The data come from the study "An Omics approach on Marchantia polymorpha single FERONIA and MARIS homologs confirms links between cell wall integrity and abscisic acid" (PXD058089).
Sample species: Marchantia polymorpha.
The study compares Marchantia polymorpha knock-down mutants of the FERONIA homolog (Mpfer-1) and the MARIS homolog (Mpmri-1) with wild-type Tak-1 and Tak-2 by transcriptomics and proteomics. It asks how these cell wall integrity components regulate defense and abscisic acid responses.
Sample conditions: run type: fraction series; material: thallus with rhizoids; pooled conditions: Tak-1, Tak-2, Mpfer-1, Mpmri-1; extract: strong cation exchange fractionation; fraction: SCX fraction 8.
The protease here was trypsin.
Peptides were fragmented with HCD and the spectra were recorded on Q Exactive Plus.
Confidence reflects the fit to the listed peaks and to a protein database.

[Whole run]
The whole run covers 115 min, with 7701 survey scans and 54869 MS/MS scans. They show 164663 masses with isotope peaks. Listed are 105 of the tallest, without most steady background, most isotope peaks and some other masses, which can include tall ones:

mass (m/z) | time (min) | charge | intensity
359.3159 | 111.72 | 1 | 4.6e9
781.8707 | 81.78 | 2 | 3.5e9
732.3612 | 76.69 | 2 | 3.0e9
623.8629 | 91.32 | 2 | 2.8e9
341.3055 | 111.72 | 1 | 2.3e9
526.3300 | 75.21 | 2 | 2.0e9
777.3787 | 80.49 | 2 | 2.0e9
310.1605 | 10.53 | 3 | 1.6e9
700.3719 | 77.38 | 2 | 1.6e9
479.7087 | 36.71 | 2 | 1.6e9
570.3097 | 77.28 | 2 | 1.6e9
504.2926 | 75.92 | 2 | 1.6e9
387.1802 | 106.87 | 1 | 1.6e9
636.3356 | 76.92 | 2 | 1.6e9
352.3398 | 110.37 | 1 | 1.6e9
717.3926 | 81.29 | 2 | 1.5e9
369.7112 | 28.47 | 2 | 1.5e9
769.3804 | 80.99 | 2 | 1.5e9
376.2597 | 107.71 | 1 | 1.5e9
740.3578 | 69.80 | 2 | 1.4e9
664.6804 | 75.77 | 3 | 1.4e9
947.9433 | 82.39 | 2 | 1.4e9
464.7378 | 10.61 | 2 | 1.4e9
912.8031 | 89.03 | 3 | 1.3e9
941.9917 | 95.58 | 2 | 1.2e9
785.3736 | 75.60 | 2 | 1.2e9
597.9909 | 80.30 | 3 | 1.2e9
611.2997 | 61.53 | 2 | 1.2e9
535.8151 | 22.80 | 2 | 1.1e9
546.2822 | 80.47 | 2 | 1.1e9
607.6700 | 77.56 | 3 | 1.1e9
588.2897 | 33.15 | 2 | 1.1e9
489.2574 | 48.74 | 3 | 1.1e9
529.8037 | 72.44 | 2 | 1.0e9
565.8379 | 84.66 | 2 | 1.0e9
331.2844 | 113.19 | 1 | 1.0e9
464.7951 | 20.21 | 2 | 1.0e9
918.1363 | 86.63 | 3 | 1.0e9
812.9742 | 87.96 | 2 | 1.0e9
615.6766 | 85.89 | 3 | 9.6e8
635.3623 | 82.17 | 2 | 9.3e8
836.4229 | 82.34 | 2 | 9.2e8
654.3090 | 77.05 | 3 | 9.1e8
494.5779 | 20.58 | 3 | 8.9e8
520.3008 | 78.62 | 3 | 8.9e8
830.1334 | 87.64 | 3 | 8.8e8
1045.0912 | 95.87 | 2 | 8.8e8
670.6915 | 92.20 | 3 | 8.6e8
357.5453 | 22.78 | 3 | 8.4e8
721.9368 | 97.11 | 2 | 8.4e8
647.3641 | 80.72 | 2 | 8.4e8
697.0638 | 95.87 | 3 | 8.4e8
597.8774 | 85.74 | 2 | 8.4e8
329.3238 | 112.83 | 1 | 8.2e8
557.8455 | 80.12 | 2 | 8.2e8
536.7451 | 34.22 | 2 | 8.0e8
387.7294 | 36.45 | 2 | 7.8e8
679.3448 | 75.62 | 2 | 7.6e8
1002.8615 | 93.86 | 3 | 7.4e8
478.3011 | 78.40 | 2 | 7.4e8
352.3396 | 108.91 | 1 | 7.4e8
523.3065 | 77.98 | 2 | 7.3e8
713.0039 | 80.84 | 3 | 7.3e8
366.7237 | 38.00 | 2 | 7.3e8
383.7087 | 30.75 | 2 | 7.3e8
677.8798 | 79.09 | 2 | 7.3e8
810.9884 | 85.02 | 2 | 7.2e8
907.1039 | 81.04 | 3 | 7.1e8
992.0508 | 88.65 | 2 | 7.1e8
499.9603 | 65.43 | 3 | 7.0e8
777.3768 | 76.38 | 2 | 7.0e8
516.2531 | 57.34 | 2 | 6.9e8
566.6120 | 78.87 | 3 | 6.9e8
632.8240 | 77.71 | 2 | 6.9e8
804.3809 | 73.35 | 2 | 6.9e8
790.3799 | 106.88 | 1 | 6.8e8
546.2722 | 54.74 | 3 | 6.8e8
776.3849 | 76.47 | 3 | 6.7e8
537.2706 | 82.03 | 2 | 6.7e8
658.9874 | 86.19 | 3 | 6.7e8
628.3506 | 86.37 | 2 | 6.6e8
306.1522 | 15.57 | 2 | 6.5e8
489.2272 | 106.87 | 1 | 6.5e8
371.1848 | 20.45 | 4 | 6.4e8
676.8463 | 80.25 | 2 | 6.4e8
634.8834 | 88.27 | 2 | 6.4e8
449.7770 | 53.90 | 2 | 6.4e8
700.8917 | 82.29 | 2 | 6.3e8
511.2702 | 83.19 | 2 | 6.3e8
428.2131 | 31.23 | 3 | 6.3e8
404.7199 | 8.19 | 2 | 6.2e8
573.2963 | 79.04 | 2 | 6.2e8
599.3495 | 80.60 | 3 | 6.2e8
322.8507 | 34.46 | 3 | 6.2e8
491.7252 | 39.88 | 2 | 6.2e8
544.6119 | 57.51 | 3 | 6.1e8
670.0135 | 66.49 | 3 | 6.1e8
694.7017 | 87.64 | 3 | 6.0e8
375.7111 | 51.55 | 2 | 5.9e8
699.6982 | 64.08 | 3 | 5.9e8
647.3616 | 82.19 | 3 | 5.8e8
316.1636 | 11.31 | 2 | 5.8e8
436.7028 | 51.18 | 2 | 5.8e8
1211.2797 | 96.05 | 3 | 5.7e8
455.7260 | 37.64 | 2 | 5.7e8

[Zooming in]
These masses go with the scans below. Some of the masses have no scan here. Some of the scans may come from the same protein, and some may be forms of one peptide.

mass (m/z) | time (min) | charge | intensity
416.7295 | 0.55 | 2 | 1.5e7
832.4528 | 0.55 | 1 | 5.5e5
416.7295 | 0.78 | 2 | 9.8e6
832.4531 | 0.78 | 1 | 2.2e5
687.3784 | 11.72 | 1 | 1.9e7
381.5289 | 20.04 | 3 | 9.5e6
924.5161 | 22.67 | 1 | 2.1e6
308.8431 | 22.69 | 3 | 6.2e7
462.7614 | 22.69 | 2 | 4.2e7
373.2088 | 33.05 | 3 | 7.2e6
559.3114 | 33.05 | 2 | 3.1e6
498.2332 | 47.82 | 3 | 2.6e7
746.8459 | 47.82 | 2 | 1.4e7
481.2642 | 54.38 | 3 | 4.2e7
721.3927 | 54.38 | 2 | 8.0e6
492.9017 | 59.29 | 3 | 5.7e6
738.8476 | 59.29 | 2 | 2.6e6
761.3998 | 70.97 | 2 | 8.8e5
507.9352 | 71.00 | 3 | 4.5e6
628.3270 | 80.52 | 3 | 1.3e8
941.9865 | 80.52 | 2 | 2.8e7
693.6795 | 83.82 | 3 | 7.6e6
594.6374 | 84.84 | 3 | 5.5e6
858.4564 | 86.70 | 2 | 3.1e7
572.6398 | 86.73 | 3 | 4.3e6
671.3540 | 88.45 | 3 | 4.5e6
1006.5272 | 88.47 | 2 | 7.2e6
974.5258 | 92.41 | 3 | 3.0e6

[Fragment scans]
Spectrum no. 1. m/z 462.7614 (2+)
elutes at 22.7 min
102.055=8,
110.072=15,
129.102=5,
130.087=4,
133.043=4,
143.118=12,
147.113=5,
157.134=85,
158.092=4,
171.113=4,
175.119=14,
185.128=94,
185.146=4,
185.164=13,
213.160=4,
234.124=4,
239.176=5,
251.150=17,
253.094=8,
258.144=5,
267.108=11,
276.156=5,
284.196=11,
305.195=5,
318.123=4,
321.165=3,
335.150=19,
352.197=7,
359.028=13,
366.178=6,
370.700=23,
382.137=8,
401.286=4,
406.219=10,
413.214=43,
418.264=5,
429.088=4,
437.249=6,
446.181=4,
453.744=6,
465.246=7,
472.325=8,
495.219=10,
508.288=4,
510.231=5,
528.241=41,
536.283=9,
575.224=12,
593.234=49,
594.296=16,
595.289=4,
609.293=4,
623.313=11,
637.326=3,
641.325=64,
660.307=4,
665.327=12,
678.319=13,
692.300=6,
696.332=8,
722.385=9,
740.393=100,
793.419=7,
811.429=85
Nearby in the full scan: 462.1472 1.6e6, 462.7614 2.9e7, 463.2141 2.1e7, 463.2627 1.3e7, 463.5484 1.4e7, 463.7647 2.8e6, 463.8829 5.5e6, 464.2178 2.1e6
Fragment ions: 147.113 is y1 +K, 276.156 is y2 +E, 413.214 is y3 +H, 528.241 is y4 +D, 641.325 is y5 +I, 321.165 is y5^2, 740.393 is y6 +V, 370.700 is y6^2, 811.429 is y7 +A, 406.219 is y7^2, 185.128 is b2 +IA, 284.196 is b3 +V, 129.102 is y1-H2O, 130.087 is y1-NH3, 258.144 is y2-H2O, 510.231 is y4-H2O, 623.313 is y5-H2O, 722.385 is y6-H2O, 793.419 is y7-H2O, 157.134 is a2, 143.118 is int AV-CO, 171.113 is int AV, 185.164 is int VI-CO, 213.160 is int VI, 253.094 is int DH, 267.108 is int HE, 366.178 is int IDH, 382.137 is int DHE, 465.246 is int VIDH, 495.219 is int IDHE, 102.055 is imm. E, 110.072 is imm. H
Candidate: IAVIDHEK
Posterior probability: 99%
Protein: Amine oxidase domain-containing protein (AXG93_3040s1110, A0A176W104)
Probably mixed in: LHTAEGSVEEC(cam)R (3+), giving 175.119 is y1, 251.150 is b2, 335.150 is y2, 352.197 is b3, 593.234 is y4, 692.300 is y5, 696.332 is b7

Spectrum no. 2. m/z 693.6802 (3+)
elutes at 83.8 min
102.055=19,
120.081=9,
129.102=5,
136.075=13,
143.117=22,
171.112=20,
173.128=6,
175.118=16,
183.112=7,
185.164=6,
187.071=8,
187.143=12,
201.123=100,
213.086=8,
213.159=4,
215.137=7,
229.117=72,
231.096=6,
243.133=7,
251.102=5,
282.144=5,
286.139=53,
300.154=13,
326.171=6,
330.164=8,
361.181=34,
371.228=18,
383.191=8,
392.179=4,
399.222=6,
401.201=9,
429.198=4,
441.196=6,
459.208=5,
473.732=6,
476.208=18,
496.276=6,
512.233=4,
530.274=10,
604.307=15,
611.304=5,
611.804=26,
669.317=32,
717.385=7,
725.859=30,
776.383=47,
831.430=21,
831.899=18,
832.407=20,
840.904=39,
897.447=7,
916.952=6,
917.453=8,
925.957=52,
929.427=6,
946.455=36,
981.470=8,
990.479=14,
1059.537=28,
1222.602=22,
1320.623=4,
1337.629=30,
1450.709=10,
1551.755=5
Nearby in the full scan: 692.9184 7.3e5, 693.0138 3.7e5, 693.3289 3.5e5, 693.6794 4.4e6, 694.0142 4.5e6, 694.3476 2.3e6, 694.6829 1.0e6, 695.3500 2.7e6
Fragment ions: 175.118 is y1 +R, 361.181 is y3 +GE, 476.208 is y4 +D, 604.307 is y5 +K, 717.385 is y6 +L, 831.430 is y7 +N, 946.455 is y8 +D, 473.732 is y8^2, 1059.537 is y9 +L, 530.274 is y9^2, 1222.602 is y10 +Y, 611.804 is y10^2, 1337.629 is y11 +D, 669.317 is y11^2, 1450.709 is y12 +L, 725.859 is y12^2, 1551.755 is y13 +T, 776.383 is y13^2, 840.904 is y14^2 +E, 897.447 is y15^2 +L, 925.957 is y16^2 +G, 990.479 is y17^2 +E, 229.117 is b2 +VE, 286.139 is b3 +G, 399.222 is b4 +L, 929.427 is y8-NH3, 831.899 is y14-H2O^2, 916.952 is y16-H2O^2, 981.470 is y17-H2O^2, 611.304 is b6-H2O, 201.123 is a2, 371.228 is a4, 143.117 is int GL-CO, 171.112 is int GL, 187.071 is int EG, 187.143 is int TL-CO, 213.086 is int ET-H2O, 215.137 is int TL, 231.096 is int ET, 243.133 is int LE, 282.144 is int EGL-H2O, 300.154 is int EGL, 330.164 is int TLD, 392.179 is int LDY, 401.201 is int GLET, 429.198 is int EGLE, 459.208 is int ETLD, 102.055 is imm. E, 136.075 is imm. Y, 832.407 is y14-H2O^2 isotope, 917.453 is y16-H2O^2 isotope
Candidate: VEGLETLDYLDNLKDGER
Posterior probability: 99%
Protein: Amine oxidase domain-containing protein (AXG93_3040s1110, A0A176W104)

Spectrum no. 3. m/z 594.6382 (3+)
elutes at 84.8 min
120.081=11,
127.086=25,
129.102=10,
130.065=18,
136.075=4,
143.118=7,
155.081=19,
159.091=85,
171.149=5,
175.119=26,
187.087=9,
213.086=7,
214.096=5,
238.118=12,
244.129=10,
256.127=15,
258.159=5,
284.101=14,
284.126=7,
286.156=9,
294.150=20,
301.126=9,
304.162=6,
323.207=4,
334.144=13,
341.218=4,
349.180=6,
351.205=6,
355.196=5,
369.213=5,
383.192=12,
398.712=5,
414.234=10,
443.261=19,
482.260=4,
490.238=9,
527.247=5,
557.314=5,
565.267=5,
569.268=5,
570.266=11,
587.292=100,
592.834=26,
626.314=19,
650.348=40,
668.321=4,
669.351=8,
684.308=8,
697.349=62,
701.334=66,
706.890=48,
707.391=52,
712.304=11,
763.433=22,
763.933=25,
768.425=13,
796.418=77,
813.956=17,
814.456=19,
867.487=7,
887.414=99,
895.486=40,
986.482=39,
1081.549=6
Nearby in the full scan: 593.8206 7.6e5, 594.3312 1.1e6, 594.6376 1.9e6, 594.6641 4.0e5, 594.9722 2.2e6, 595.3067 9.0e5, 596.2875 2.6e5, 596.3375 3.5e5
Fragment ions: 175.119 is y1 +R, 304.162 is y2 +E, 490.238 is y3 +W, 587.292 is y4 +P, 294.150 is y4^2, 701.334 is y5 +N, 887.414 is y6 +W, 986.482 is y7 +V, 244.129 is b2 +KD, 414.234 is b4 +GL, 626.314 is b6 +PD, 697.349 is b7 +A, 349.180 is b7^2, 796.418 is b8 +V, 398.712 is b8^2, 895.486 is b9 +V, 570.266 is y4-NH3, 684.308 is y5-NH3, 284.126 is b3-NH3, 669.351 is a7, 768.425 is a8, 867.487 is a9, 213.086 is int PD, 258.159 is int VW-CO, 286.156 is int VW, 383.192 is int DGLP, 482.260 is int PDAVV, 159.091 is imm. W
Candidate: KDGLPDAVVWNPWER
Posterior probability: 99%
Protein: Amine oxidase domain-containing protein (AXG93_3040s1110, A0A176W104)

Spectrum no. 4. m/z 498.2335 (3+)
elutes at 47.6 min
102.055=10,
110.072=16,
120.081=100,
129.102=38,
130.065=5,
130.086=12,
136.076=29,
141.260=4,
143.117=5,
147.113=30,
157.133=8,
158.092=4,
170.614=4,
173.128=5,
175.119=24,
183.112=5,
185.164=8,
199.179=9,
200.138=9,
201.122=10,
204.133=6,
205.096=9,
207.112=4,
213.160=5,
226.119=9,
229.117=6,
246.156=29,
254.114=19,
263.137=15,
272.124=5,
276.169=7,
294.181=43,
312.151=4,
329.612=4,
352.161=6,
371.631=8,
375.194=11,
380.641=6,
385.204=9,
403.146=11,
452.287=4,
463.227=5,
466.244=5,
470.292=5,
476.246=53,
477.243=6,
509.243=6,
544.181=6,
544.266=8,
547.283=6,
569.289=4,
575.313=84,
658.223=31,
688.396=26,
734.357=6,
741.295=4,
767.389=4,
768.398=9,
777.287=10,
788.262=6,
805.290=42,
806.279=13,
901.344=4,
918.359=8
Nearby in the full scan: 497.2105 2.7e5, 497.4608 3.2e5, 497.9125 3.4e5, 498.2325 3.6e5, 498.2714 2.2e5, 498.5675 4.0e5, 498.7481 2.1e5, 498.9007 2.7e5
Fragment ions: 175.119 is y1 +R, 246.156 is y2 +A, 375.194 is y3 +E, 476.246 is y4 +T, 575.313 is y5 +V, 688.396 is y6 +L, 544.181 is b5, 658.223 is b6 +N, 329.612 is b6^2, 805.290 is b7 +F, 403.146 is b7^2, 158.092 is y1-NH3, 741.295 is b7-CH4SO, 788.262 is b7-NH3, 901.344 is b8-NH3, 173.128 is int VT-CO, 183.112 is int VT-H2O, 185.164 is int LV-CO, 201.122 is int VT, 213.160 is int LV, 102.055 is imm. E, 110.072 is imm. H, 120.081 is imm. F
Candidate: HSM(ox)GDNFLVTEAR
Posterior probability: 99%
Protein: Amine oxidase domain-containing protein (AXG93_3040s1110, A0A176W104)

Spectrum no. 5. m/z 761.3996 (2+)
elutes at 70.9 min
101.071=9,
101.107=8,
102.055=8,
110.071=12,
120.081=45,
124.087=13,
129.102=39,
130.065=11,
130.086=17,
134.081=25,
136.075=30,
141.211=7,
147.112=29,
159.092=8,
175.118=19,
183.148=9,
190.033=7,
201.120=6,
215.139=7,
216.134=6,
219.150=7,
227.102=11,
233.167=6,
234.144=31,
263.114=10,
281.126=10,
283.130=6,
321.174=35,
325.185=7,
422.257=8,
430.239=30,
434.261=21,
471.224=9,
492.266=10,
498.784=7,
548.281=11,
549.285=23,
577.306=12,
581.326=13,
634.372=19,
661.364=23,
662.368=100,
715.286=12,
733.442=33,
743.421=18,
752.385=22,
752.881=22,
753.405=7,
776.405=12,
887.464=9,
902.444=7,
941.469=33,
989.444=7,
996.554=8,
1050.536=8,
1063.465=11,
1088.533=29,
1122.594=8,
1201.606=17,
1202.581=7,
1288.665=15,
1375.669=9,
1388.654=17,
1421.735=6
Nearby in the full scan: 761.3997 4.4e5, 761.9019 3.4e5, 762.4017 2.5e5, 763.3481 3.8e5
Fragment ions: 147.112 is y1 +K, 234.144 is y2 +S, 321.174 is y3 +S, 434.261 is y4 +L, 581.326 is y5 +F, 1122.594 is y10, 941.469 is b8, 1088.533 is b9 +F, 1201.606 is b10 +L, 1288.665 is b11 +S, 1375.669 is b12 +S, 129.102 is y1-H2O, 130.086 is y1-NH3, 216.134 is y2-H2O, 752.385 is precursor-H2O^2, 752.881 is precursor-NH3^2, 101.107 is imm. K, 102.055 is imm. E, 120.081 is imm. F
Candidate: NERGEELLFLSSK
Posterior probability: 99%
Protein: Amine oxidase domain-containing protein (AXG93_3040s1110, A0A176W104)

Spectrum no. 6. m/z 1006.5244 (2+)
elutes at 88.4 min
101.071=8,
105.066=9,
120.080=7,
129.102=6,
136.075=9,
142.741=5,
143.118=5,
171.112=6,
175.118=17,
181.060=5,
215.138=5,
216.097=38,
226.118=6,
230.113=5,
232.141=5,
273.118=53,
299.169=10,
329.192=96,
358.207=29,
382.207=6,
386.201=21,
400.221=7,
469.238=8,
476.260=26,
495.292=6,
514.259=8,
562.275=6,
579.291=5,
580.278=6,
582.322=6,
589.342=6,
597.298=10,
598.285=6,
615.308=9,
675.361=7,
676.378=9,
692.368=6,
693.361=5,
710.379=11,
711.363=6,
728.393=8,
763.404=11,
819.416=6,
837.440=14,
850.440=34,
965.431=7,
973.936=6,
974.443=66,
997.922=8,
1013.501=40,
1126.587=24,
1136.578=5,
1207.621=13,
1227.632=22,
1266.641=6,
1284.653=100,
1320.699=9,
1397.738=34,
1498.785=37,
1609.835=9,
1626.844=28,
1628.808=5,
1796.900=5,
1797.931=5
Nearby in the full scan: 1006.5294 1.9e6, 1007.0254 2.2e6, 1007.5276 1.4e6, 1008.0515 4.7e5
Fragment ions: 175.118 is y1 +R, 232.141 is y2 +G, 329.192 is y3 +P, 476.260 is y4 +F, 589.342 is y5 +L, 676.378 is y6 +S, 763.404 is y7 +S, 850.440 is y8 +S, 1013.501 is y9 +Y, 1126.587 is y10 +L, 1227.632 is y11 +T, 1284.653 is y12 +G, 1397.738 is y13 +L, 1498.785 is y14 +T, 1626.844 is y15 +Q, 216.097 is b2 +SQ, 273.118 is b3 +G, 386.201 is b4 +I, 514.259 is b5 +Q, 615.308 is b6 +T, 728.393 is b7 +L, 1266.641 is y12-H2O, 597.298 is b6-H2O, 598.285 is b6-NH3, 710.379 is b7-H2O, 711.363 is b7-NH3, 358.207 is a4, 143.118 is int GI-CO, 171.112 is int GI, 215.138 is int TL, 230.113 is int QT, 299.169 is int QGI, 400.221 is int GIQT, 101.071 is imm. Q, 120.080 is imm. F, 136.075 is imm. Y
Candidate: SQGIQTLGTLYSSSLFPGR
Posterior probability: 99%
Protein: Amine oxidase domain-containing protein (AXG93_3040s1110, A0A176W104)

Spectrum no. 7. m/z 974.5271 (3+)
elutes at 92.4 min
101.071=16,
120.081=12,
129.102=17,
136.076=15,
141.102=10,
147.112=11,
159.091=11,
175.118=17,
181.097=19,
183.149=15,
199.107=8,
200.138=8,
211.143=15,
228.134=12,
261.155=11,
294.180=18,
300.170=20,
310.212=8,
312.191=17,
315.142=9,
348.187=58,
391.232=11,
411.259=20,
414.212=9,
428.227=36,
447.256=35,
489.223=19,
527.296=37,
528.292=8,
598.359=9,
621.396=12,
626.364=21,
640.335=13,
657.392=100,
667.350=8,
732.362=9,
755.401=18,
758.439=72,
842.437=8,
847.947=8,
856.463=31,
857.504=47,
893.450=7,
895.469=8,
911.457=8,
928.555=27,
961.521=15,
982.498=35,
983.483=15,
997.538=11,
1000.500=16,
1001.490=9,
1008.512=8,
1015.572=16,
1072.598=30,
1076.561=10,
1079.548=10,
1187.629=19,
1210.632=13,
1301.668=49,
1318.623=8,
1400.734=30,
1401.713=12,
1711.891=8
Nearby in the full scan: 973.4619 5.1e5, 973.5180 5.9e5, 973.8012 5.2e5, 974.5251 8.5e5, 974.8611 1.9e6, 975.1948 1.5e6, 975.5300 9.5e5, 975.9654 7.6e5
Fragment ions: 147.112 is y1 +K, 261.155 is y2 +N, 348.187 is y3 +S, 447.256 is y4 +V, 657.392 is y6 +PI, 758.439 is y7 +T, 857.504 is y8 +V, 1015.572 is y10 +SA, 1072.598 is y11 +G, 1187.629 is y12 +D, 1301.668 is y13 +N, 1400.734 is y14 +V, 856.463 is y17^2 +PTI, 961.521 is y19^2 +PL, 300.170 is b2 +LW, 428.227 is b3 +Q, 527.296 is b4 +V, 626.364 is b5 +V, 755.401 is b6 +E, 842.437 is b7 +S, 1000.500 is b9 +SA, 1210.632 is b11 +PL, 129.102 is y1-H2O, 528.292 is y11-NH3^2, 847.947 is y17-NH3^2, 911.457 is b8-H2O, 982.498 is b9-H2O, 983.483 is b9-NH3, 1079.548 is b10-H2O, 181.097 is int PT-H2O, 183.149 is int PL-CO, 199.107 is int PT, 200.138 is int QV-CO, 211.143 is int PL, 228.134 is int QV, 294.180 is int LPT-H2O, 310.212 is int PIV, 312.191 is int LPT, 315.142 is int WQ, 411.259 is int PTIV, 414.212 is int WQV, 621.396 is int PLPTIV, 101.071 is imm. Q, 159.091 is imm. W
Candidate: LWQVVESSAPLPTIVNDGSAVTPIVSNK
Posterior probability: 99%
Protein: Amine oxidase domain-containing protein (AXG93_3040s1110, A0A176W104)

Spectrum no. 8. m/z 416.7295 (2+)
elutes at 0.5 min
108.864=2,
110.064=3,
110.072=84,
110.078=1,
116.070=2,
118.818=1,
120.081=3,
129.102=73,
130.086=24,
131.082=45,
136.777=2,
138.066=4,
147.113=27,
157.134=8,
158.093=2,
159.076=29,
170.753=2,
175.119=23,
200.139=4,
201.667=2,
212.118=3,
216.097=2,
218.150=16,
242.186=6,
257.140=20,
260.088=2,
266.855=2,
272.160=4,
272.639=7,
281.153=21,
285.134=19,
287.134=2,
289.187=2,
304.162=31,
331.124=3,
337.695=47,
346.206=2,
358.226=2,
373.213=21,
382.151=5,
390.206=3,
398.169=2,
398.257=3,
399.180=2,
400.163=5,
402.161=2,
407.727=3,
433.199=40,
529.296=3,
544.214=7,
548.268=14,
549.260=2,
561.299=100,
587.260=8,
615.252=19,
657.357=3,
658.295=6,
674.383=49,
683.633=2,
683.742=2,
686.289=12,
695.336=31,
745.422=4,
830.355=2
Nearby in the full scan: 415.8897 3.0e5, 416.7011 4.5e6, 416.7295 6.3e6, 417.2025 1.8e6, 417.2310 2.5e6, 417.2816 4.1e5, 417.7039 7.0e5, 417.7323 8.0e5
Fragment ions: 175.119 is y1 +R, 304.162 is y2 +E, 561.299 is y4 +KE, 281.153 is y4^2, 674.383 is y5 +I, 337.695 is y5^2, 745.422 is y6 +A, 373.213 is y6^2, 159.076 is b2 +SA, 272.160 is b3 +I, 529.296 is b5 +KE, 158.093 is y1-NH3, 287.134 is y2-NH3, 272.639 is y4-NH3^2, 657.357 is y5-NH3, 131.082 is a2, 407.727 is precursor-H2O^2, 242.186 is int IK
Candidate: SAIKEER
Posterior probability: 99%
Protein: Amine oxidase domain-containing protein (AXG93_3040s1110, A0A176W104)
Probably mixed in: HFDSGAAK (2+), giving 147.113 is y1, 218.150 is y2, 285.134 is b2, 289.187 is y3, 346.206 is y4, 400.163 is b3, 544.214 is b5, 548.268 is y6, 615.252 is b6, 686.289 is b7, 695.336 is y7

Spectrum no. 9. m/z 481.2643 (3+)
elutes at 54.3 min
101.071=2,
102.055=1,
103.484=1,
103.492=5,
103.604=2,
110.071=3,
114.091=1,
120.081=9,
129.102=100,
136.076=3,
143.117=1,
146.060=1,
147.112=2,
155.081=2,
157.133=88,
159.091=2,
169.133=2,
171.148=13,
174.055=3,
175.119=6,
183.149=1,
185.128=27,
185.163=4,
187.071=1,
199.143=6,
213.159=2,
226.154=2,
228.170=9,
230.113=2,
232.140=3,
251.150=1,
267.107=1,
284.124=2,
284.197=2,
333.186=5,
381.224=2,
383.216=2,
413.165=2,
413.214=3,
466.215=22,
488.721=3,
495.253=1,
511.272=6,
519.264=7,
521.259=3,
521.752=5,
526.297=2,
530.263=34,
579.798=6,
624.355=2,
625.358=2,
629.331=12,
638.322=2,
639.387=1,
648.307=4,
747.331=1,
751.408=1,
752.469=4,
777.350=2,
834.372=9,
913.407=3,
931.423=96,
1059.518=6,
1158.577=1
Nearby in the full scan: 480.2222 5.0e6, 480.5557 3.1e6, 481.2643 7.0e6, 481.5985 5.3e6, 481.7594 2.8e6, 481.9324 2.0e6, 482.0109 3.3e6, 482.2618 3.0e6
Fragment ions: 175.119 is y1 +R, 232.140 is y2 +G, 333.186 is y3 +T, 519.264 is y4 +W, 648.307 is y5 +E, 777.350 is y6 +E, 834.372 is y7 +G, 931.423 is y8 +P, 466.215 is y8^2, 1059.518 is y9 +K, 530.263 is y9^2, 1158.577 is y10 +V, 579.798 is y10^2, 629.331 is y11^2 +V, 185.128 is b2 +AI, 284.197 is b3 +V, 913.407 is y8-H2O, 521.259 is y9-H2O^2, 521.752 is y9-NH3^2, 157.133 is a2, 155.081 is int PG, 171.148 is int VV-CO, 185.163 is int IV-CO, 187.071 is int GE, 199.143 is int VV, 213.159 is int IV, 226.154 is int KP, 228.170 is int VK, 284.124 is int PGE, 413.165 is int PGEE, 102.055 is imm. E, 159.091 is imm. W
Candidate: AIVVKPGEEWTGR
Posterior probability: 99%
Protein: Amine oxidase domain-containing protein (AXG93_3040s1110, A0A176W104)

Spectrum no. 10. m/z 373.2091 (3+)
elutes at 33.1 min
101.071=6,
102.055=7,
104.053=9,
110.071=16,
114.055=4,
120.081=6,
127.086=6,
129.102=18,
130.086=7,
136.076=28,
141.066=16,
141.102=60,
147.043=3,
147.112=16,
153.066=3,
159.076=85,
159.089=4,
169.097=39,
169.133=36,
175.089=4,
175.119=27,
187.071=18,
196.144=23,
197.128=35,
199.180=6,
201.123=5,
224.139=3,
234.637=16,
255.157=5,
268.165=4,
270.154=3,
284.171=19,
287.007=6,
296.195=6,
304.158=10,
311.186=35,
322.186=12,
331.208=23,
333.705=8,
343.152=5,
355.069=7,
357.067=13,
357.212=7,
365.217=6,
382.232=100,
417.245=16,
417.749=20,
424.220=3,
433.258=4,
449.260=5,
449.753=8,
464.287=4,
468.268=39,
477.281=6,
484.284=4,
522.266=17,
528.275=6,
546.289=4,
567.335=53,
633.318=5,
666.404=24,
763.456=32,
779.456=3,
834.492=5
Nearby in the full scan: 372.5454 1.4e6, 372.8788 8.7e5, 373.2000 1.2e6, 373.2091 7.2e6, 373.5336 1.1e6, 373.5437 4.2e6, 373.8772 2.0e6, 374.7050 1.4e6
Fragment ions: 175.119 is y1 +R, 331.208 is y3 +GV, 468.268 is y4 +H, 234.637 is y4^2, 567.335 is y5 +V, 284.171 is y5^2, 666.404 is y6 +V, 333.705 is y6^2, 763.456 is y7 +P, 382.232 is y7^2, 834.492 is y8 +A, 417.749 is y8^2, 311.186 is y9^3 +P, 187.071 is b2 +DA, 159.076 is a2, 141.102 is int AP-CO, 169.097 is int AP, 169.133 is int PV-CO, 197.128 is int PV, 268.165 is int APV, 296.195 is int PVV, 365.217 is int PAPV, 433.258 is int PVVH, 464.287 is int PAPVV, 110.071 is imm. H
Candidate: DAPAPVVHGVR
Posterior probability: 99%
Protein: Amine oxidase domain-containing protein (AXG93_3040s1110, A0A176W104)

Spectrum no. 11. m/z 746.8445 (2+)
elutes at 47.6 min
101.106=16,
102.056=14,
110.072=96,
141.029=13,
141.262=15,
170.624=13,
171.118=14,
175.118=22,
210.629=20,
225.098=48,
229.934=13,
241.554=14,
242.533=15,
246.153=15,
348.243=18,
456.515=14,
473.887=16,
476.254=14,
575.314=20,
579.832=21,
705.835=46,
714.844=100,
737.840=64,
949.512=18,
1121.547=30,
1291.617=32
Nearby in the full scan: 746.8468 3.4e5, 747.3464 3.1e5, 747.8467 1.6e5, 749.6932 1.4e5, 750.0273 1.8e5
The same neutral mass as scan 4, at another charge and at about the same time. The peaks in common include scan 4's y1, y2, y4 and y5.
Fragment ions: 175.118 is y1 +R, 246.153 is y2 +A, 476.254 is y4 +TE, 575.314 is y5 +V, 949.512 is y8 +NFL, 1121.547 is y10 +GD, 225.098 is b2 +HS, 714.844 is precursor-CH4SO^2, 737.840 is precursor-H2O^2, 102.056 is imm. E, 110.072 is imm. H
Candidate: HSM(ox)GDNFLVTEAR
Posterior probability: 99%
Protein: Amine oxidase domain-containing protein (AXG93_3040s1110, A0A176W104)

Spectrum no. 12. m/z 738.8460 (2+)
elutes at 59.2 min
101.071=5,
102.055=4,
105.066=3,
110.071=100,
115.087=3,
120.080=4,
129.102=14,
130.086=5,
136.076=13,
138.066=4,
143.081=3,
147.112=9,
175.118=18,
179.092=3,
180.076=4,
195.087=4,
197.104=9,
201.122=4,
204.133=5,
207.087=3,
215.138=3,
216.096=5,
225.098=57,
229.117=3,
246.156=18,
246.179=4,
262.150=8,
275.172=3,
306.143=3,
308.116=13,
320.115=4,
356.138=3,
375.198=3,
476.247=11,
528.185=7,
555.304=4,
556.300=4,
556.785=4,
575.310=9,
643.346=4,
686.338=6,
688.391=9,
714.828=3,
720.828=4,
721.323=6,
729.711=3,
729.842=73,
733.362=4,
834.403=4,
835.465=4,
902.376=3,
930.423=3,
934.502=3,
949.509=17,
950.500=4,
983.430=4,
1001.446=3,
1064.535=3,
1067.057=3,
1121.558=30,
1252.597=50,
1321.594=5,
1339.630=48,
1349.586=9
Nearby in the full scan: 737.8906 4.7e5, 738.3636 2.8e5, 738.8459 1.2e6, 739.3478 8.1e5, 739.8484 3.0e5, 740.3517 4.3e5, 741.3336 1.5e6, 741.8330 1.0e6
Against scan 11, this peptide measures about 16.00 Da lighter. Shared peaks include scan 11's b2, y1, y2, y4, y5, y8 and y10.
Fragment ions: 175.118 is y1 +R, 246.156 is y2 +A, 375.198 is y3 +E, 476.247 is y4 +T, 575.310 is y5 +V, 688.391 is y6 +L, 835.465 is y7 +F, 949.509 is y8 +N, 1064.535 is y9 +D, 1121.558 is y10 +G, 1252.597 is y11 +M, 1339.630 is y12 +S, 225.098 is b2 +HS, 356.138 is b3 +M, 528.185 is b5 +GD, 902.376 is b8 +NFL, 1001.446 is b9 +V, 207.087 is b2-H2O, 983.430 is b9-H2O, 197.104 is a2, 729.842 is precursor-H2O^2, 201.122 is int VT, 102.055 is imm. E, 110.071 is imm. H, 120.080 is imm. F
Candidate: HSMGDNFLVTEAR
Posterior probability: 99%
Protein: Amine oxidase domain-containing protein (AXG93_3040s1110, A0A176W104)

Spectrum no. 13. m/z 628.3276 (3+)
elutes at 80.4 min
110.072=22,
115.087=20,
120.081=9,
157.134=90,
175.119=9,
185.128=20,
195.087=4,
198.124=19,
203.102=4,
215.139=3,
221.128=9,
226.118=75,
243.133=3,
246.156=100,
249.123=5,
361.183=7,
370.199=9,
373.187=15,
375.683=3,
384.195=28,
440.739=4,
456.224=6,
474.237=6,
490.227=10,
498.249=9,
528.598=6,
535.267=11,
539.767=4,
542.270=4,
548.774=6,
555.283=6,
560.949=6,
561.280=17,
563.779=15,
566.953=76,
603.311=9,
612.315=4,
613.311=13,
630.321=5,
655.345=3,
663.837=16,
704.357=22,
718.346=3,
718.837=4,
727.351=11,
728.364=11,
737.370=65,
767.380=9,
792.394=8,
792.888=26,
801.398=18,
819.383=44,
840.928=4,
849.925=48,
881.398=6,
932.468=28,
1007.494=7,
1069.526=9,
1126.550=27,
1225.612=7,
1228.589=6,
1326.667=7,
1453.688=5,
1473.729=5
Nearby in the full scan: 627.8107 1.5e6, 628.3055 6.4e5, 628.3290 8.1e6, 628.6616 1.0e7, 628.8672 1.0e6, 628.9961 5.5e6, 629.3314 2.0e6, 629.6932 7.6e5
Fragment ions: 175.119 is y1 +R, 246.156 is y2 +A, 361.183 is y3 +D, 490.227 is y4 +E, 603.311 is y5 +L, 704.357 is y6 +T, 819.383 is y7 +D, 932.468 is y8 +L, 1069.526 is y9 +H, 535.267 is y9^2, 1126.550 is y10 +G, 563.779 is y10^2, 1225.612 is y11 +V, 613.311 is y11^2, 1326.667 is y12 +T, 663.837 is y12^2, 1473.729 is y13 +F, 737.370 is y13^2, 801.398 is y14^2 +Q, 849.925 is y15^2 +P, 566.953 is y15^3, 185.128 is b2 +AI, 728.364 is y13-H2O^2, 792.394 is y14-H2O^2, 792.888 is y14-NH3^2, 840.928 is y15-H2O^2, 157.134 is a2, 195.087 is int GH, 198.124 is int PQ-CO, 215.139 is int TL, 221.128 is int FT-CO, 226.118 is int PQ, 243.133 is int LE, 249.123 is int FT, 373.187 is int PQF, 474.237 is int PQFT, 630.321 is int PQFTVG, 110.072 is imm. H, 120.081 is imm. F
Candidate: AIPQFTVGHLDTLEDAR
Posterior probability: 99%
Protein: Amine oxidase domain-containing protein (AXG93_3040s1110, A0A176W104)

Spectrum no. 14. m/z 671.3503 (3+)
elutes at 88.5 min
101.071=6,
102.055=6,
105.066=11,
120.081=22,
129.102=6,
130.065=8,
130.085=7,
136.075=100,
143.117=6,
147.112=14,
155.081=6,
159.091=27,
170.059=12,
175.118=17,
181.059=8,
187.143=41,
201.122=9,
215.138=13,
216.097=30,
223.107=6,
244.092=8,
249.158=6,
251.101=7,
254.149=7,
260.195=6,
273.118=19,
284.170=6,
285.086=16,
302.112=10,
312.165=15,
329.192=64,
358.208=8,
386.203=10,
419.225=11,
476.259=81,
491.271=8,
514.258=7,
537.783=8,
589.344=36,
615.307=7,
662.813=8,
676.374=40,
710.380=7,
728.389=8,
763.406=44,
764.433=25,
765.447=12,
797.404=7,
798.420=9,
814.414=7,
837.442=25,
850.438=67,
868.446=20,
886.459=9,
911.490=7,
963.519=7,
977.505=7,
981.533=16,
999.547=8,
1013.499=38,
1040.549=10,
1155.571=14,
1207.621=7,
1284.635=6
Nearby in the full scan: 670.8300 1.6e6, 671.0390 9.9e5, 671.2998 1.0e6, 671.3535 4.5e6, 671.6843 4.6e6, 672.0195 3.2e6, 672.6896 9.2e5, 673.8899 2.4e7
Same neutral mass as scan 6, in a different charge state and at about the same time. Recurring here: scan 6's y1, y3, y4, y5, y6, y7, y8 and y9.
Fragment ions: 175.118 is y1 +R, 329.192 is y3 +PG, 476.259 is y4 +F, 589.344 is y5 +L, 676.374 is y6 +S, 763.406 is y7 +S, 850.438 is y8 +S, 1013.499 is y9 +Y, 216.097 is b2 +SQ, 273.118 is b3 +G, 386.203 is b4 +I, 514.258 is b5 +Q, 615.307 is b6 +T, 728.389 is b7 +L, 886.459 is b9 +GT, 999.547 is b10 +L, 312.165 is y3-NH3, 710.380 is b7-H2O, 868.446 is b9-H2O, 981.533 is b10-H2O, 358.208 is a4, 155.081 is int PG, 187.143 is int TL-CO, 201.122 is int SL, 215.138 is int TL, 223.107 is int YS-CO, 251.101 is int YS, 101.071 is imm. Q, 120.081 is imm. F, 136.075 is imm. Y
Candidate: SQGIQTLGTLYSSSLFPGR
Posterior probability: 99%
Protein: Amine oxidase domain-containing protein (AXG93_3040s1110, A0A176W104)

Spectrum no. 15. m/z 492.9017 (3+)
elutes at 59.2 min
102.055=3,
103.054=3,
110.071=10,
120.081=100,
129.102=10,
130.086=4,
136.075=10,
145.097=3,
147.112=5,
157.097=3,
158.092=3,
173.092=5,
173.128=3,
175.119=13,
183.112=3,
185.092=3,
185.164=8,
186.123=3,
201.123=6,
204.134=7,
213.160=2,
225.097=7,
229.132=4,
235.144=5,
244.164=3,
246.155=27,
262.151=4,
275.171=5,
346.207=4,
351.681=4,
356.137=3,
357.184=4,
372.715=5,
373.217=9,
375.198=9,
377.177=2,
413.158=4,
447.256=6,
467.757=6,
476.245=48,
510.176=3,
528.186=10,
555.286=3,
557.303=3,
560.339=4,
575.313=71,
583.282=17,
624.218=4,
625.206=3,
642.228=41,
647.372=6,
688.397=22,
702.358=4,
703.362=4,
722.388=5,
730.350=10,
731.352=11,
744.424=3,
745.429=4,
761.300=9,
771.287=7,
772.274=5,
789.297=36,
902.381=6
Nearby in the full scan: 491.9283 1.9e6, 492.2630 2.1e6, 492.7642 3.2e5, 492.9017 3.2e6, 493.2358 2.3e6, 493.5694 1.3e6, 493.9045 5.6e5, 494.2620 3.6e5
The same neutral mass as scan 12, in a different charge state and at about the same time. Shared peaks include that scan's b5, b8, y1, y2, y3, y4, y5 and y6.
Fragment ions: 175.119 is y1 +R, 246.155 is y2 +A, 375.198 is y3 +E, 476.245 is y4 +T, 575.313 is y5 +V, 688.397 is y6 +L, 225.097 is b2 +HS, 356.137 is b3 +M, 413.158 is b4 +G, 528.186 is b5 +D, 642.228 is b6 +N, 789.297 is b7 +F, 902.381 is b8 +L, 158.092 is y1-NH3, 229.132 is y2-NH3, 357.184 is y3-H2O, 557.303 is y5-H2O, 510.176 is b5-H2O, 624.218 is b6-H2O, 625.206 is b6-NH3, 771.287 is b7-H2O, 772.274 is b7-NH3, 761.300 is a7, 173.128 is int VT-CO, 183.112 is int VT-H2O, 185.164 is int LV-CO, 201.123 is int VT, 213.160 is int LV, 102.055 is imm. E, 110.071 is imm. H, 120.081 is imm. F
Candidate: HSMGDNFLVTEAR
Posterior probability: 99%
Protein: Amine oxidase domain-containing protein (AXG93_3040s1110, A0A176W104)
Probably mixed in: AERPEFPSLTAAGK (3+), giving 147.112 is y1, 204.134 is y2, 275.171 is y3, 346.207 is y4, 447.256 is y5, 560.339 is y6, 583.282 is b5, 647.372 is y7, 730.350 is b6, 744.424 is y8

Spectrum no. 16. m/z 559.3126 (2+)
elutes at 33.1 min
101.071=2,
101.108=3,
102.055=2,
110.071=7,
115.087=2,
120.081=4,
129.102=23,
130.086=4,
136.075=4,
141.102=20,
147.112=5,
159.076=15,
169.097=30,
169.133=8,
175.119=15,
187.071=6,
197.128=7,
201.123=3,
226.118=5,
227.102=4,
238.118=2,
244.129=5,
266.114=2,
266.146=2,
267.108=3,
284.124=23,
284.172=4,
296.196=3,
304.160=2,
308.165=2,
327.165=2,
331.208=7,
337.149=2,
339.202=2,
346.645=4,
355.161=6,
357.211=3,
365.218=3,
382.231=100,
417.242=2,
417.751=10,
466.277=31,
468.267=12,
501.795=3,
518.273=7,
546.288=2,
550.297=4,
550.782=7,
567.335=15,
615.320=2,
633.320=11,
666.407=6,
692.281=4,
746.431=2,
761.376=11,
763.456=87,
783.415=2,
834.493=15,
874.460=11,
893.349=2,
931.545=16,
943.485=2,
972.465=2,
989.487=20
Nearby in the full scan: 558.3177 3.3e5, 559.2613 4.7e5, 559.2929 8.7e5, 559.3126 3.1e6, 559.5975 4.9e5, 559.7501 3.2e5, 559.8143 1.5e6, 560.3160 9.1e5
The same neutral mass as scan 10, at another charge and at about the same time. Recurring here: scan 10's y4, y5, y5^2, y6, y7, y7^2, y8 and y8^2.
Fragment ions: 175.119 is y1 +R, 331.208 is y3 +GV, 468.267 is y4 +H, 567.335 is y5 +V, 284.172 is y5^2, 666.407 is y6 +V, 763.456 is y7 +P, 382.231 is y7^2, 834.493 is y8 +A, 417.751 is y8^2, 931.545 is y9 +P, 466.277 is y9^2, 501.795 is y10^2 +A, 187.071 is b2 +DA, 284.124 is b3 +P, 355.161 is b4 +A, 746.431 is y7-NH3, 266.114 is b3-H2O, 337.149 is b4-H2O, 159.076 is a2, 327.165 is a4, 141.102 is int AP-CO, 169.097 is int AP, 169.133 is int PV-CO, 197.128 is int PV, 296.196 is int PVV, 365.218 is int PAPV, 110.071 is imm. H
Candidate: DAPAPVVHGVR
Posterior probability: 90%
Protein: Amine oxidase domain-containing protein (AXG93_3040s1110, A0A176W104)

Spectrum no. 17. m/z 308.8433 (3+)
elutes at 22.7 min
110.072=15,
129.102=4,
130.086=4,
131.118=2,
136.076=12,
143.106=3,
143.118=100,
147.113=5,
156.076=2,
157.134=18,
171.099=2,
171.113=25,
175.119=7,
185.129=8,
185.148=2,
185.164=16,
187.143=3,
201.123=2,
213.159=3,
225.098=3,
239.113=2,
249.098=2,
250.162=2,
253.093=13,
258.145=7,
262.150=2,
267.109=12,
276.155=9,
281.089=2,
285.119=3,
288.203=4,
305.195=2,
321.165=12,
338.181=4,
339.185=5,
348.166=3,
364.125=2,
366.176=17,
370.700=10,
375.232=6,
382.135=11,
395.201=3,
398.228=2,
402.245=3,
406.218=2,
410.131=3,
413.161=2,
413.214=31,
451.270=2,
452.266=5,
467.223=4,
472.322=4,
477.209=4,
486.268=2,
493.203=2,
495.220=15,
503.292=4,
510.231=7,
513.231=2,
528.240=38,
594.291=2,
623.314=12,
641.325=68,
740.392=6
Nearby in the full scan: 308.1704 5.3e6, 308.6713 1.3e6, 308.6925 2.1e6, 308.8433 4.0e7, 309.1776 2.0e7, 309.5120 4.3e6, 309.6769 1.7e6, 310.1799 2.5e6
The same neutral mass as scan 1, at another charge and at about the same time. The peaks in common include that scan's y2, y3, y4, y5, y5^2, y6, y6^2 and y7^2.
Fragment ions: 147.113 is y1 +K, 276.155 is y2 +E, 413.214 is y3 +H, 528.240 is y4 +D, 641.325 is y5 +I, 321.165 is y5^2, 740.392 is y6 +V, 370.700 is y6^2, 406.218 is y7^2 +A, 185.129 is b2 +IA, 129.102 is y1-H2O, 130.086 is y1-NH3, 258.145 is y2-H2O, 395.201 is y3-H2O, 510.231 is y4-H2O, 623.314 is y5-H2O, 157.134 is a2, 143.118 is int AV-CO, 171.113 is int AV, 185.164 is int VI-CO, 213.159 is int VI, 225.098 is int DH-CO, 239.113 is int HE-CO, 249.098 is int HE-H2O, 253.093 is int DH, 267.109 is int HE, 364.125 is int DHE-H2O, 366.176 is int IDH, 382.135 is int DHE, 495.220 is int IDHE, 110.072 is imm. H
Candidate: IAVIDHEK
Posterior probability: 99%
Protein: Amine oxidase domain-containing protein (AXG93_3040s1110, A0A176W104)

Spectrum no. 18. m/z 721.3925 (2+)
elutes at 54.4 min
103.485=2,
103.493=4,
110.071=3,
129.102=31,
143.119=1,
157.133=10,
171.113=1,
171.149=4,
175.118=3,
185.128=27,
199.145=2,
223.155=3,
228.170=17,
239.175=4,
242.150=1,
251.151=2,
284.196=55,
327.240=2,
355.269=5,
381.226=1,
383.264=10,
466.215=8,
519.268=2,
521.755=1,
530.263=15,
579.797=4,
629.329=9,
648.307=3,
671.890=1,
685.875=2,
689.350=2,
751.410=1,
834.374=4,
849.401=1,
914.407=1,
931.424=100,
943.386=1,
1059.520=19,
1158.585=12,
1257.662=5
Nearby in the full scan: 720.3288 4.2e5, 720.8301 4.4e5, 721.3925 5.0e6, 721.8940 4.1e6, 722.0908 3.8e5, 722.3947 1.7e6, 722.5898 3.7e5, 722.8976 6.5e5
The same neutral mass as scan 9, at another charge and at about the same time. Recurring here: that scan's y7, y8, y8^2, y9, y9^2, y10, y10^2 and y11^2.
Fragment ions: 175.118 is y1 +R, 519.268 is y4 +WTG, 648.307 is y5 +E, 834.374 is y7 +GE, 931.424 is y8 +P, 466.215 is y8^2, 1059.520 is y9 +K, 530.263 is y9^2, 1158.585 is y10 +V, 579.797 is y10^2, 1257.662 is y11 +V, 629.329 is y11^2, 685.875 is y12^2 +I, 185.128 is b2 +AI, 284.196 is b3 +V, 383.264 is b4 +V, 521.755 is y9-NH3^2, 157.133 is a2, 355.269 is a4, 171.149 is int VV-CO, 199.145 is int VV, 228.170 is int VK, 327.240 is int VVK
Candidate: AIVVKPGEEWTGR
Posterior probability: 99%
Protein: Amine oxidase domain-containing protein (AXG93_3040s1110, A0A176W104)

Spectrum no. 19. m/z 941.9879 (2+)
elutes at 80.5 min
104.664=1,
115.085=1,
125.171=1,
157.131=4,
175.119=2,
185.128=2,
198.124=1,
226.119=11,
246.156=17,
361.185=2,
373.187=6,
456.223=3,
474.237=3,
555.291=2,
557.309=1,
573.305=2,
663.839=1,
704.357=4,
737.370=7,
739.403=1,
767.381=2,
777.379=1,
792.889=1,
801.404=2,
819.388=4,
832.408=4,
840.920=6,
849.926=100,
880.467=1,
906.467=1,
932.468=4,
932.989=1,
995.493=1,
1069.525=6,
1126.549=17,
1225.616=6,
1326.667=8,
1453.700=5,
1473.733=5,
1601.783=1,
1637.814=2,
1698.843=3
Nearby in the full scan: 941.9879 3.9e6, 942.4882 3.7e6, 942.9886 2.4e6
The same neutral mass as scan 13, in a different charge state and at about the same time. Shared peaks include scan 13's y10, y11, y12, y12^2, y13, y13^2, y14^2 and y15^2.
Fragment ions: 175.119 is y1 +R, 246.156 is y2 +A, 361.185 is y3 +D, 704.357 is y6 +TLE, 819.388 is y7 +D, 932.468 is y8 +L, 1069.525 is y9 +H, 1126.549 is y10 +G, 1225.616 is y11 +V, 1326.667 is y12 +T, 663.839 is y12^2, 1473.733 is y13 +F, 737.370 is y13^2, 1601.783 is y14 +Q, 801.404 is y14^2, 1698.843 is y15 +P, 849.926 is y15^2, 906.467 is y16^2 +I, 185.128 is b2 +AI, 557.309 is b5 +PQF, 1637.814 is b15, 792.889 is y14-NH3^2, 840.920 is y15-H2O^2, 157.131 is a2, 932.989 is precursor-H2O^2, 198.124 is int PQ-CO, 226.119 is int PQ, 373.187 is int PQF, 474.237 is int PQFT, 573.305 is int PQFTV
Candidate: AIPQFTVGHLDTLEDAR
Posterior probability: 99%
Protein: Amine oxidase domain-containing protein (AXG93_3040s1110, A0A176W104)

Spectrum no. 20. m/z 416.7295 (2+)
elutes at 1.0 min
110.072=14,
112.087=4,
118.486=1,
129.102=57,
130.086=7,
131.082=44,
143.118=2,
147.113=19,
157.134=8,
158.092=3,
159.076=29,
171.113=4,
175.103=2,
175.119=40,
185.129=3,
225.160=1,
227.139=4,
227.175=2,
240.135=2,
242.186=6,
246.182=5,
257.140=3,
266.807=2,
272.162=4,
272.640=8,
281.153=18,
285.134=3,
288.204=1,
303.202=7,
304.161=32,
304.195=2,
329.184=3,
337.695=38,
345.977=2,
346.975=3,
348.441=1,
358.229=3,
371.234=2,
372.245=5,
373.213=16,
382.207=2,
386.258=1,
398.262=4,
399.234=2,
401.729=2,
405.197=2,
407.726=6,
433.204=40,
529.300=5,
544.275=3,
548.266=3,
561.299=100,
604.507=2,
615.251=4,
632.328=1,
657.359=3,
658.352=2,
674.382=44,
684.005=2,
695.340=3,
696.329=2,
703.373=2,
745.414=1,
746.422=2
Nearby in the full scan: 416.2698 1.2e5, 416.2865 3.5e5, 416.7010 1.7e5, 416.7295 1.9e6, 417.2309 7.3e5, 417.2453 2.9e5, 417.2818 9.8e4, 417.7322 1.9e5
Same precursor as scan 8. Shared peaks include scan 8's y1, y2, y4, y4^2, y5, y5^2, y6 and y6^2.
Fragment ions: 175.119 is y1 +R, 304.161 is y2 +E, 433.204 is y3 +E, 561.299 is y4 +K, 281.153 is y4^2, 674.382 is y5 +I, 337.695 is y5^2, 745.414 is y6 +A, 373.213 is y6^2, 159.076 is b2 +SA, 272.162 is b3 +I, 529.300 is b5 +KE, 158.092 is y1-NH3, 544.275 is y4-NH3, 272.640 is y4-NH3^2, 657.359 is y5-NH3, 329.184 is y5-NH3^2, 131.082 is a2, 407.726 is precursor-H2O^2, 157.134 is int AI-CO, 185.129 is int AI, 242.186 is int IK, 112.087 is imm. R-NH3
Candidate: SAIKEER
Posterior probability: 99%
Protein: Amine oxidase domain-containing protein (AXG93_3040s1110, A0A176W104)

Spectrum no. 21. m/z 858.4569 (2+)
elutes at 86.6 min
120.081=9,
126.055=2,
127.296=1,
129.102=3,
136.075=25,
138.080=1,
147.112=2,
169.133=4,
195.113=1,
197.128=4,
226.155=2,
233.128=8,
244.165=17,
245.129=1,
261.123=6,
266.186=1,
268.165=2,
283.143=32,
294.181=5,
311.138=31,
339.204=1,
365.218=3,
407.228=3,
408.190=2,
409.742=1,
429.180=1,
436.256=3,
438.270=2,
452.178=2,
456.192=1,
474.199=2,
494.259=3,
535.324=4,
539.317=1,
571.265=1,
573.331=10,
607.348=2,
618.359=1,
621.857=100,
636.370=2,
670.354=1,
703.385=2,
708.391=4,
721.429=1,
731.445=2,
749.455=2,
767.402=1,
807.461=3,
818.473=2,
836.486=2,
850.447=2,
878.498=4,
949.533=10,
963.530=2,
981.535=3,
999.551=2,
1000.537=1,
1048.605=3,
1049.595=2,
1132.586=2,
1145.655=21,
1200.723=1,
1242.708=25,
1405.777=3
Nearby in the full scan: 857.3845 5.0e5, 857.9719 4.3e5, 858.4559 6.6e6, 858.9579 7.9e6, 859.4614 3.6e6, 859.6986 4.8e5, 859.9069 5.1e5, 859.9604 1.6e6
Fragment ions: 147.112 is y1 +K, 244.165 is y2 +P, 407.228 is y3 +Y, 494.259 is y4 +S, 607.348 is y5 +I, 708.391 is y6 +T, 807.461 is y7 +V, 878.498 is y8 +A, 949.533 is y9 +A, 1048.605 is y10 +V, 1145.655 is y11 +P, 573.331 is y11^2, 1242.708 is y12 +P, 621.857 is y12^2, 1405.777 is y13 +Y, 703.385 is y13^2, 311.138 is b2 +FY, 474.199 is b3 +Y, 129.102 is y1-H2O, 226.155 is y2-H2O, 456.192 is b3-H2O, 283.143 is a2, 169.133 is int PV-CO, 195.113 is int PP, 197.128 is int PV, 233.128 is int YP-CO, 261.123 is int YP, 268.165 is int PVA, 294.181 is int PPV, 339.204 is int PVAA, 365.218 is int PPVA, 436.256 is int PPVAA, 438.270 is int PVAAV, 535.324 is int PPVAAV, 539.317 is int PVAAVT, 120.081 is imm. F, 136.075 is imm. Y
Candidate: FYYPPVAAVTISYPK
Posterior probability: 99%
Protein: Amine oxidase domain-containing protein (AXG93_3040s1110, A0A176W104)

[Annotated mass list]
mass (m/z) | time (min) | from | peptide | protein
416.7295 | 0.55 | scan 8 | SAIKEER | Amine oxidase domain-containing protein (A0A176W104)
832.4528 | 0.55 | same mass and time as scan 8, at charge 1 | SAIKEER | Amine oxidase domain-containing protein (A0A176W104)
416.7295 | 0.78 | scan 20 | SAIKEER | Amine oxidase domain-containing protein (A0A176W104)
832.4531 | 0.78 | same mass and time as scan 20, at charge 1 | SAIKEER | Amine oxidase domain-containing protein (A0A176W104)
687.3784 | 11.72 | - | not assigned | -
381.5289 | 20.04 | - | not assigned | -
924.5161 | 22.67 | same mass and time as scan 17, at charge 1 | IAVIDHEK | Amine oxidase domain-containing protein (A0A176W104)
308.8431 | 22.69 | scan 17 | IAVIDHEK | Amine oxidase domain-containing protein (A0A176W104)
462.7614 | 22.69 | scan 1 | IAVIDHEK | Amine oxidase domain-containing protein (A0A176W104)
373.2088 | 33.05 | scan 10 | DAPAPVVHGVR | Amine oxidase domain-containing protein (A0A176W104)
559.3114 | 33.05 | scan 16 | DAPAPVVHGVR | Amine oxidase domain-containing protein (A0A176W104)
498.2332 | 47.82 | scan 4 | HSM(ox)GDNFLVTEAR | Amine oxidase domain-containing protein (A0A176W104)
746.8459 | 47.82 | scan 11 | HSM(ox)GDNFLVTEAR | Amine oxidase domain-containing protein (A0A176W104)
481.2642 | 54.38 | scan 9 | AIVVKPGEEWTGR | Amine oxidase domain-containing protein (A0A176W104)
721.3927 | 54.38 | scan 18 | AIVVKPGEEWTGR | Amine oxidase domain-containing protein (A0A176W104)
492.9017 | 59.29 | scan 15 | HSMGDNFLVTEAR | Amine oxidase domain-containing protein (A0A176W104)
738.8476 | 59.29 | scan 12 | HSMGDNFLVTEAR | Amine oxidase domain-containing protein (A0A176W104)
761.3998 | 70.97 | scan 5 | NERGEELLFLSSK | Amine oxidase domain-containing protein (A0A176W104)
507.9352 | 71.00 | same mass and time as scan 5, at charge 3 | NERGEELLFLSSK | Amine oxidase domain-containing protein (A0A176W104)
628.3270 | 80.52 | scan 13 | AIPQFTVGHLDTLEDAR | Amine oxidase domain-containing protein (A0A176W104)
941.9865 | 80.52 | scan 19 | AIPQFTVGHLDTLEDAR | Amine oxidase domain-containing protein (A0A176W104)
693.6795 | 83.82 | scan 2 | VEGLETLDYLDNLKDGER | Amine oxidase domain-containing protein (A0A176W104)
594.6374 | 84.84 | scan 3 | KDGLPDAVVWNPWER | Amine oxidase domain-containing protein (A0A176W104)
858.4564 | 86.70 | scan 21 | FYYPPVAAVTISYPK | Amine oxidase domain-containing protein (A0A176W104)
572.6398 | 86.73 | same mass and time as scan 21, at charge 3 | FYYPPVAAVTISYPK | Amine oxidase domain-containing protein (A0A176W104)
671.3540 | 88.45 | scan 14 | SQGIQTLGTLYSSSLFPGR | Amine oxidase domain-containing protein (A0A176W104)
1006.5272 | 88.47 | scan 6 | SQGIQTLGTLYSSSLFPGR | Amine oxidase domain-containing protein (A0A176W104)
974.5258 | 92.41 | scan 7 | LWQVVESSAPLPTIVNDGSAVTPIVSNK | Amine oxidase domain-containing protein (A0A176W104)

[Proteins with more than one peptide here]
- Scans 1, 2, 3, 4, 5, 6, 7, 8, 9, 10, 11, 12, 13, 14, 15, 16, 17, 18, 19, 20 and 21: 12 peptides of Amine oxidase domain-containing protein (AXG93_3040s1110, A0A176W104). These scans cover residues 105-117, 385-406, 422-440, 484-494, 499-515, 644-656, 692-719, 788-805, 830-837, 845-859 and 886-898 of its 921 residues.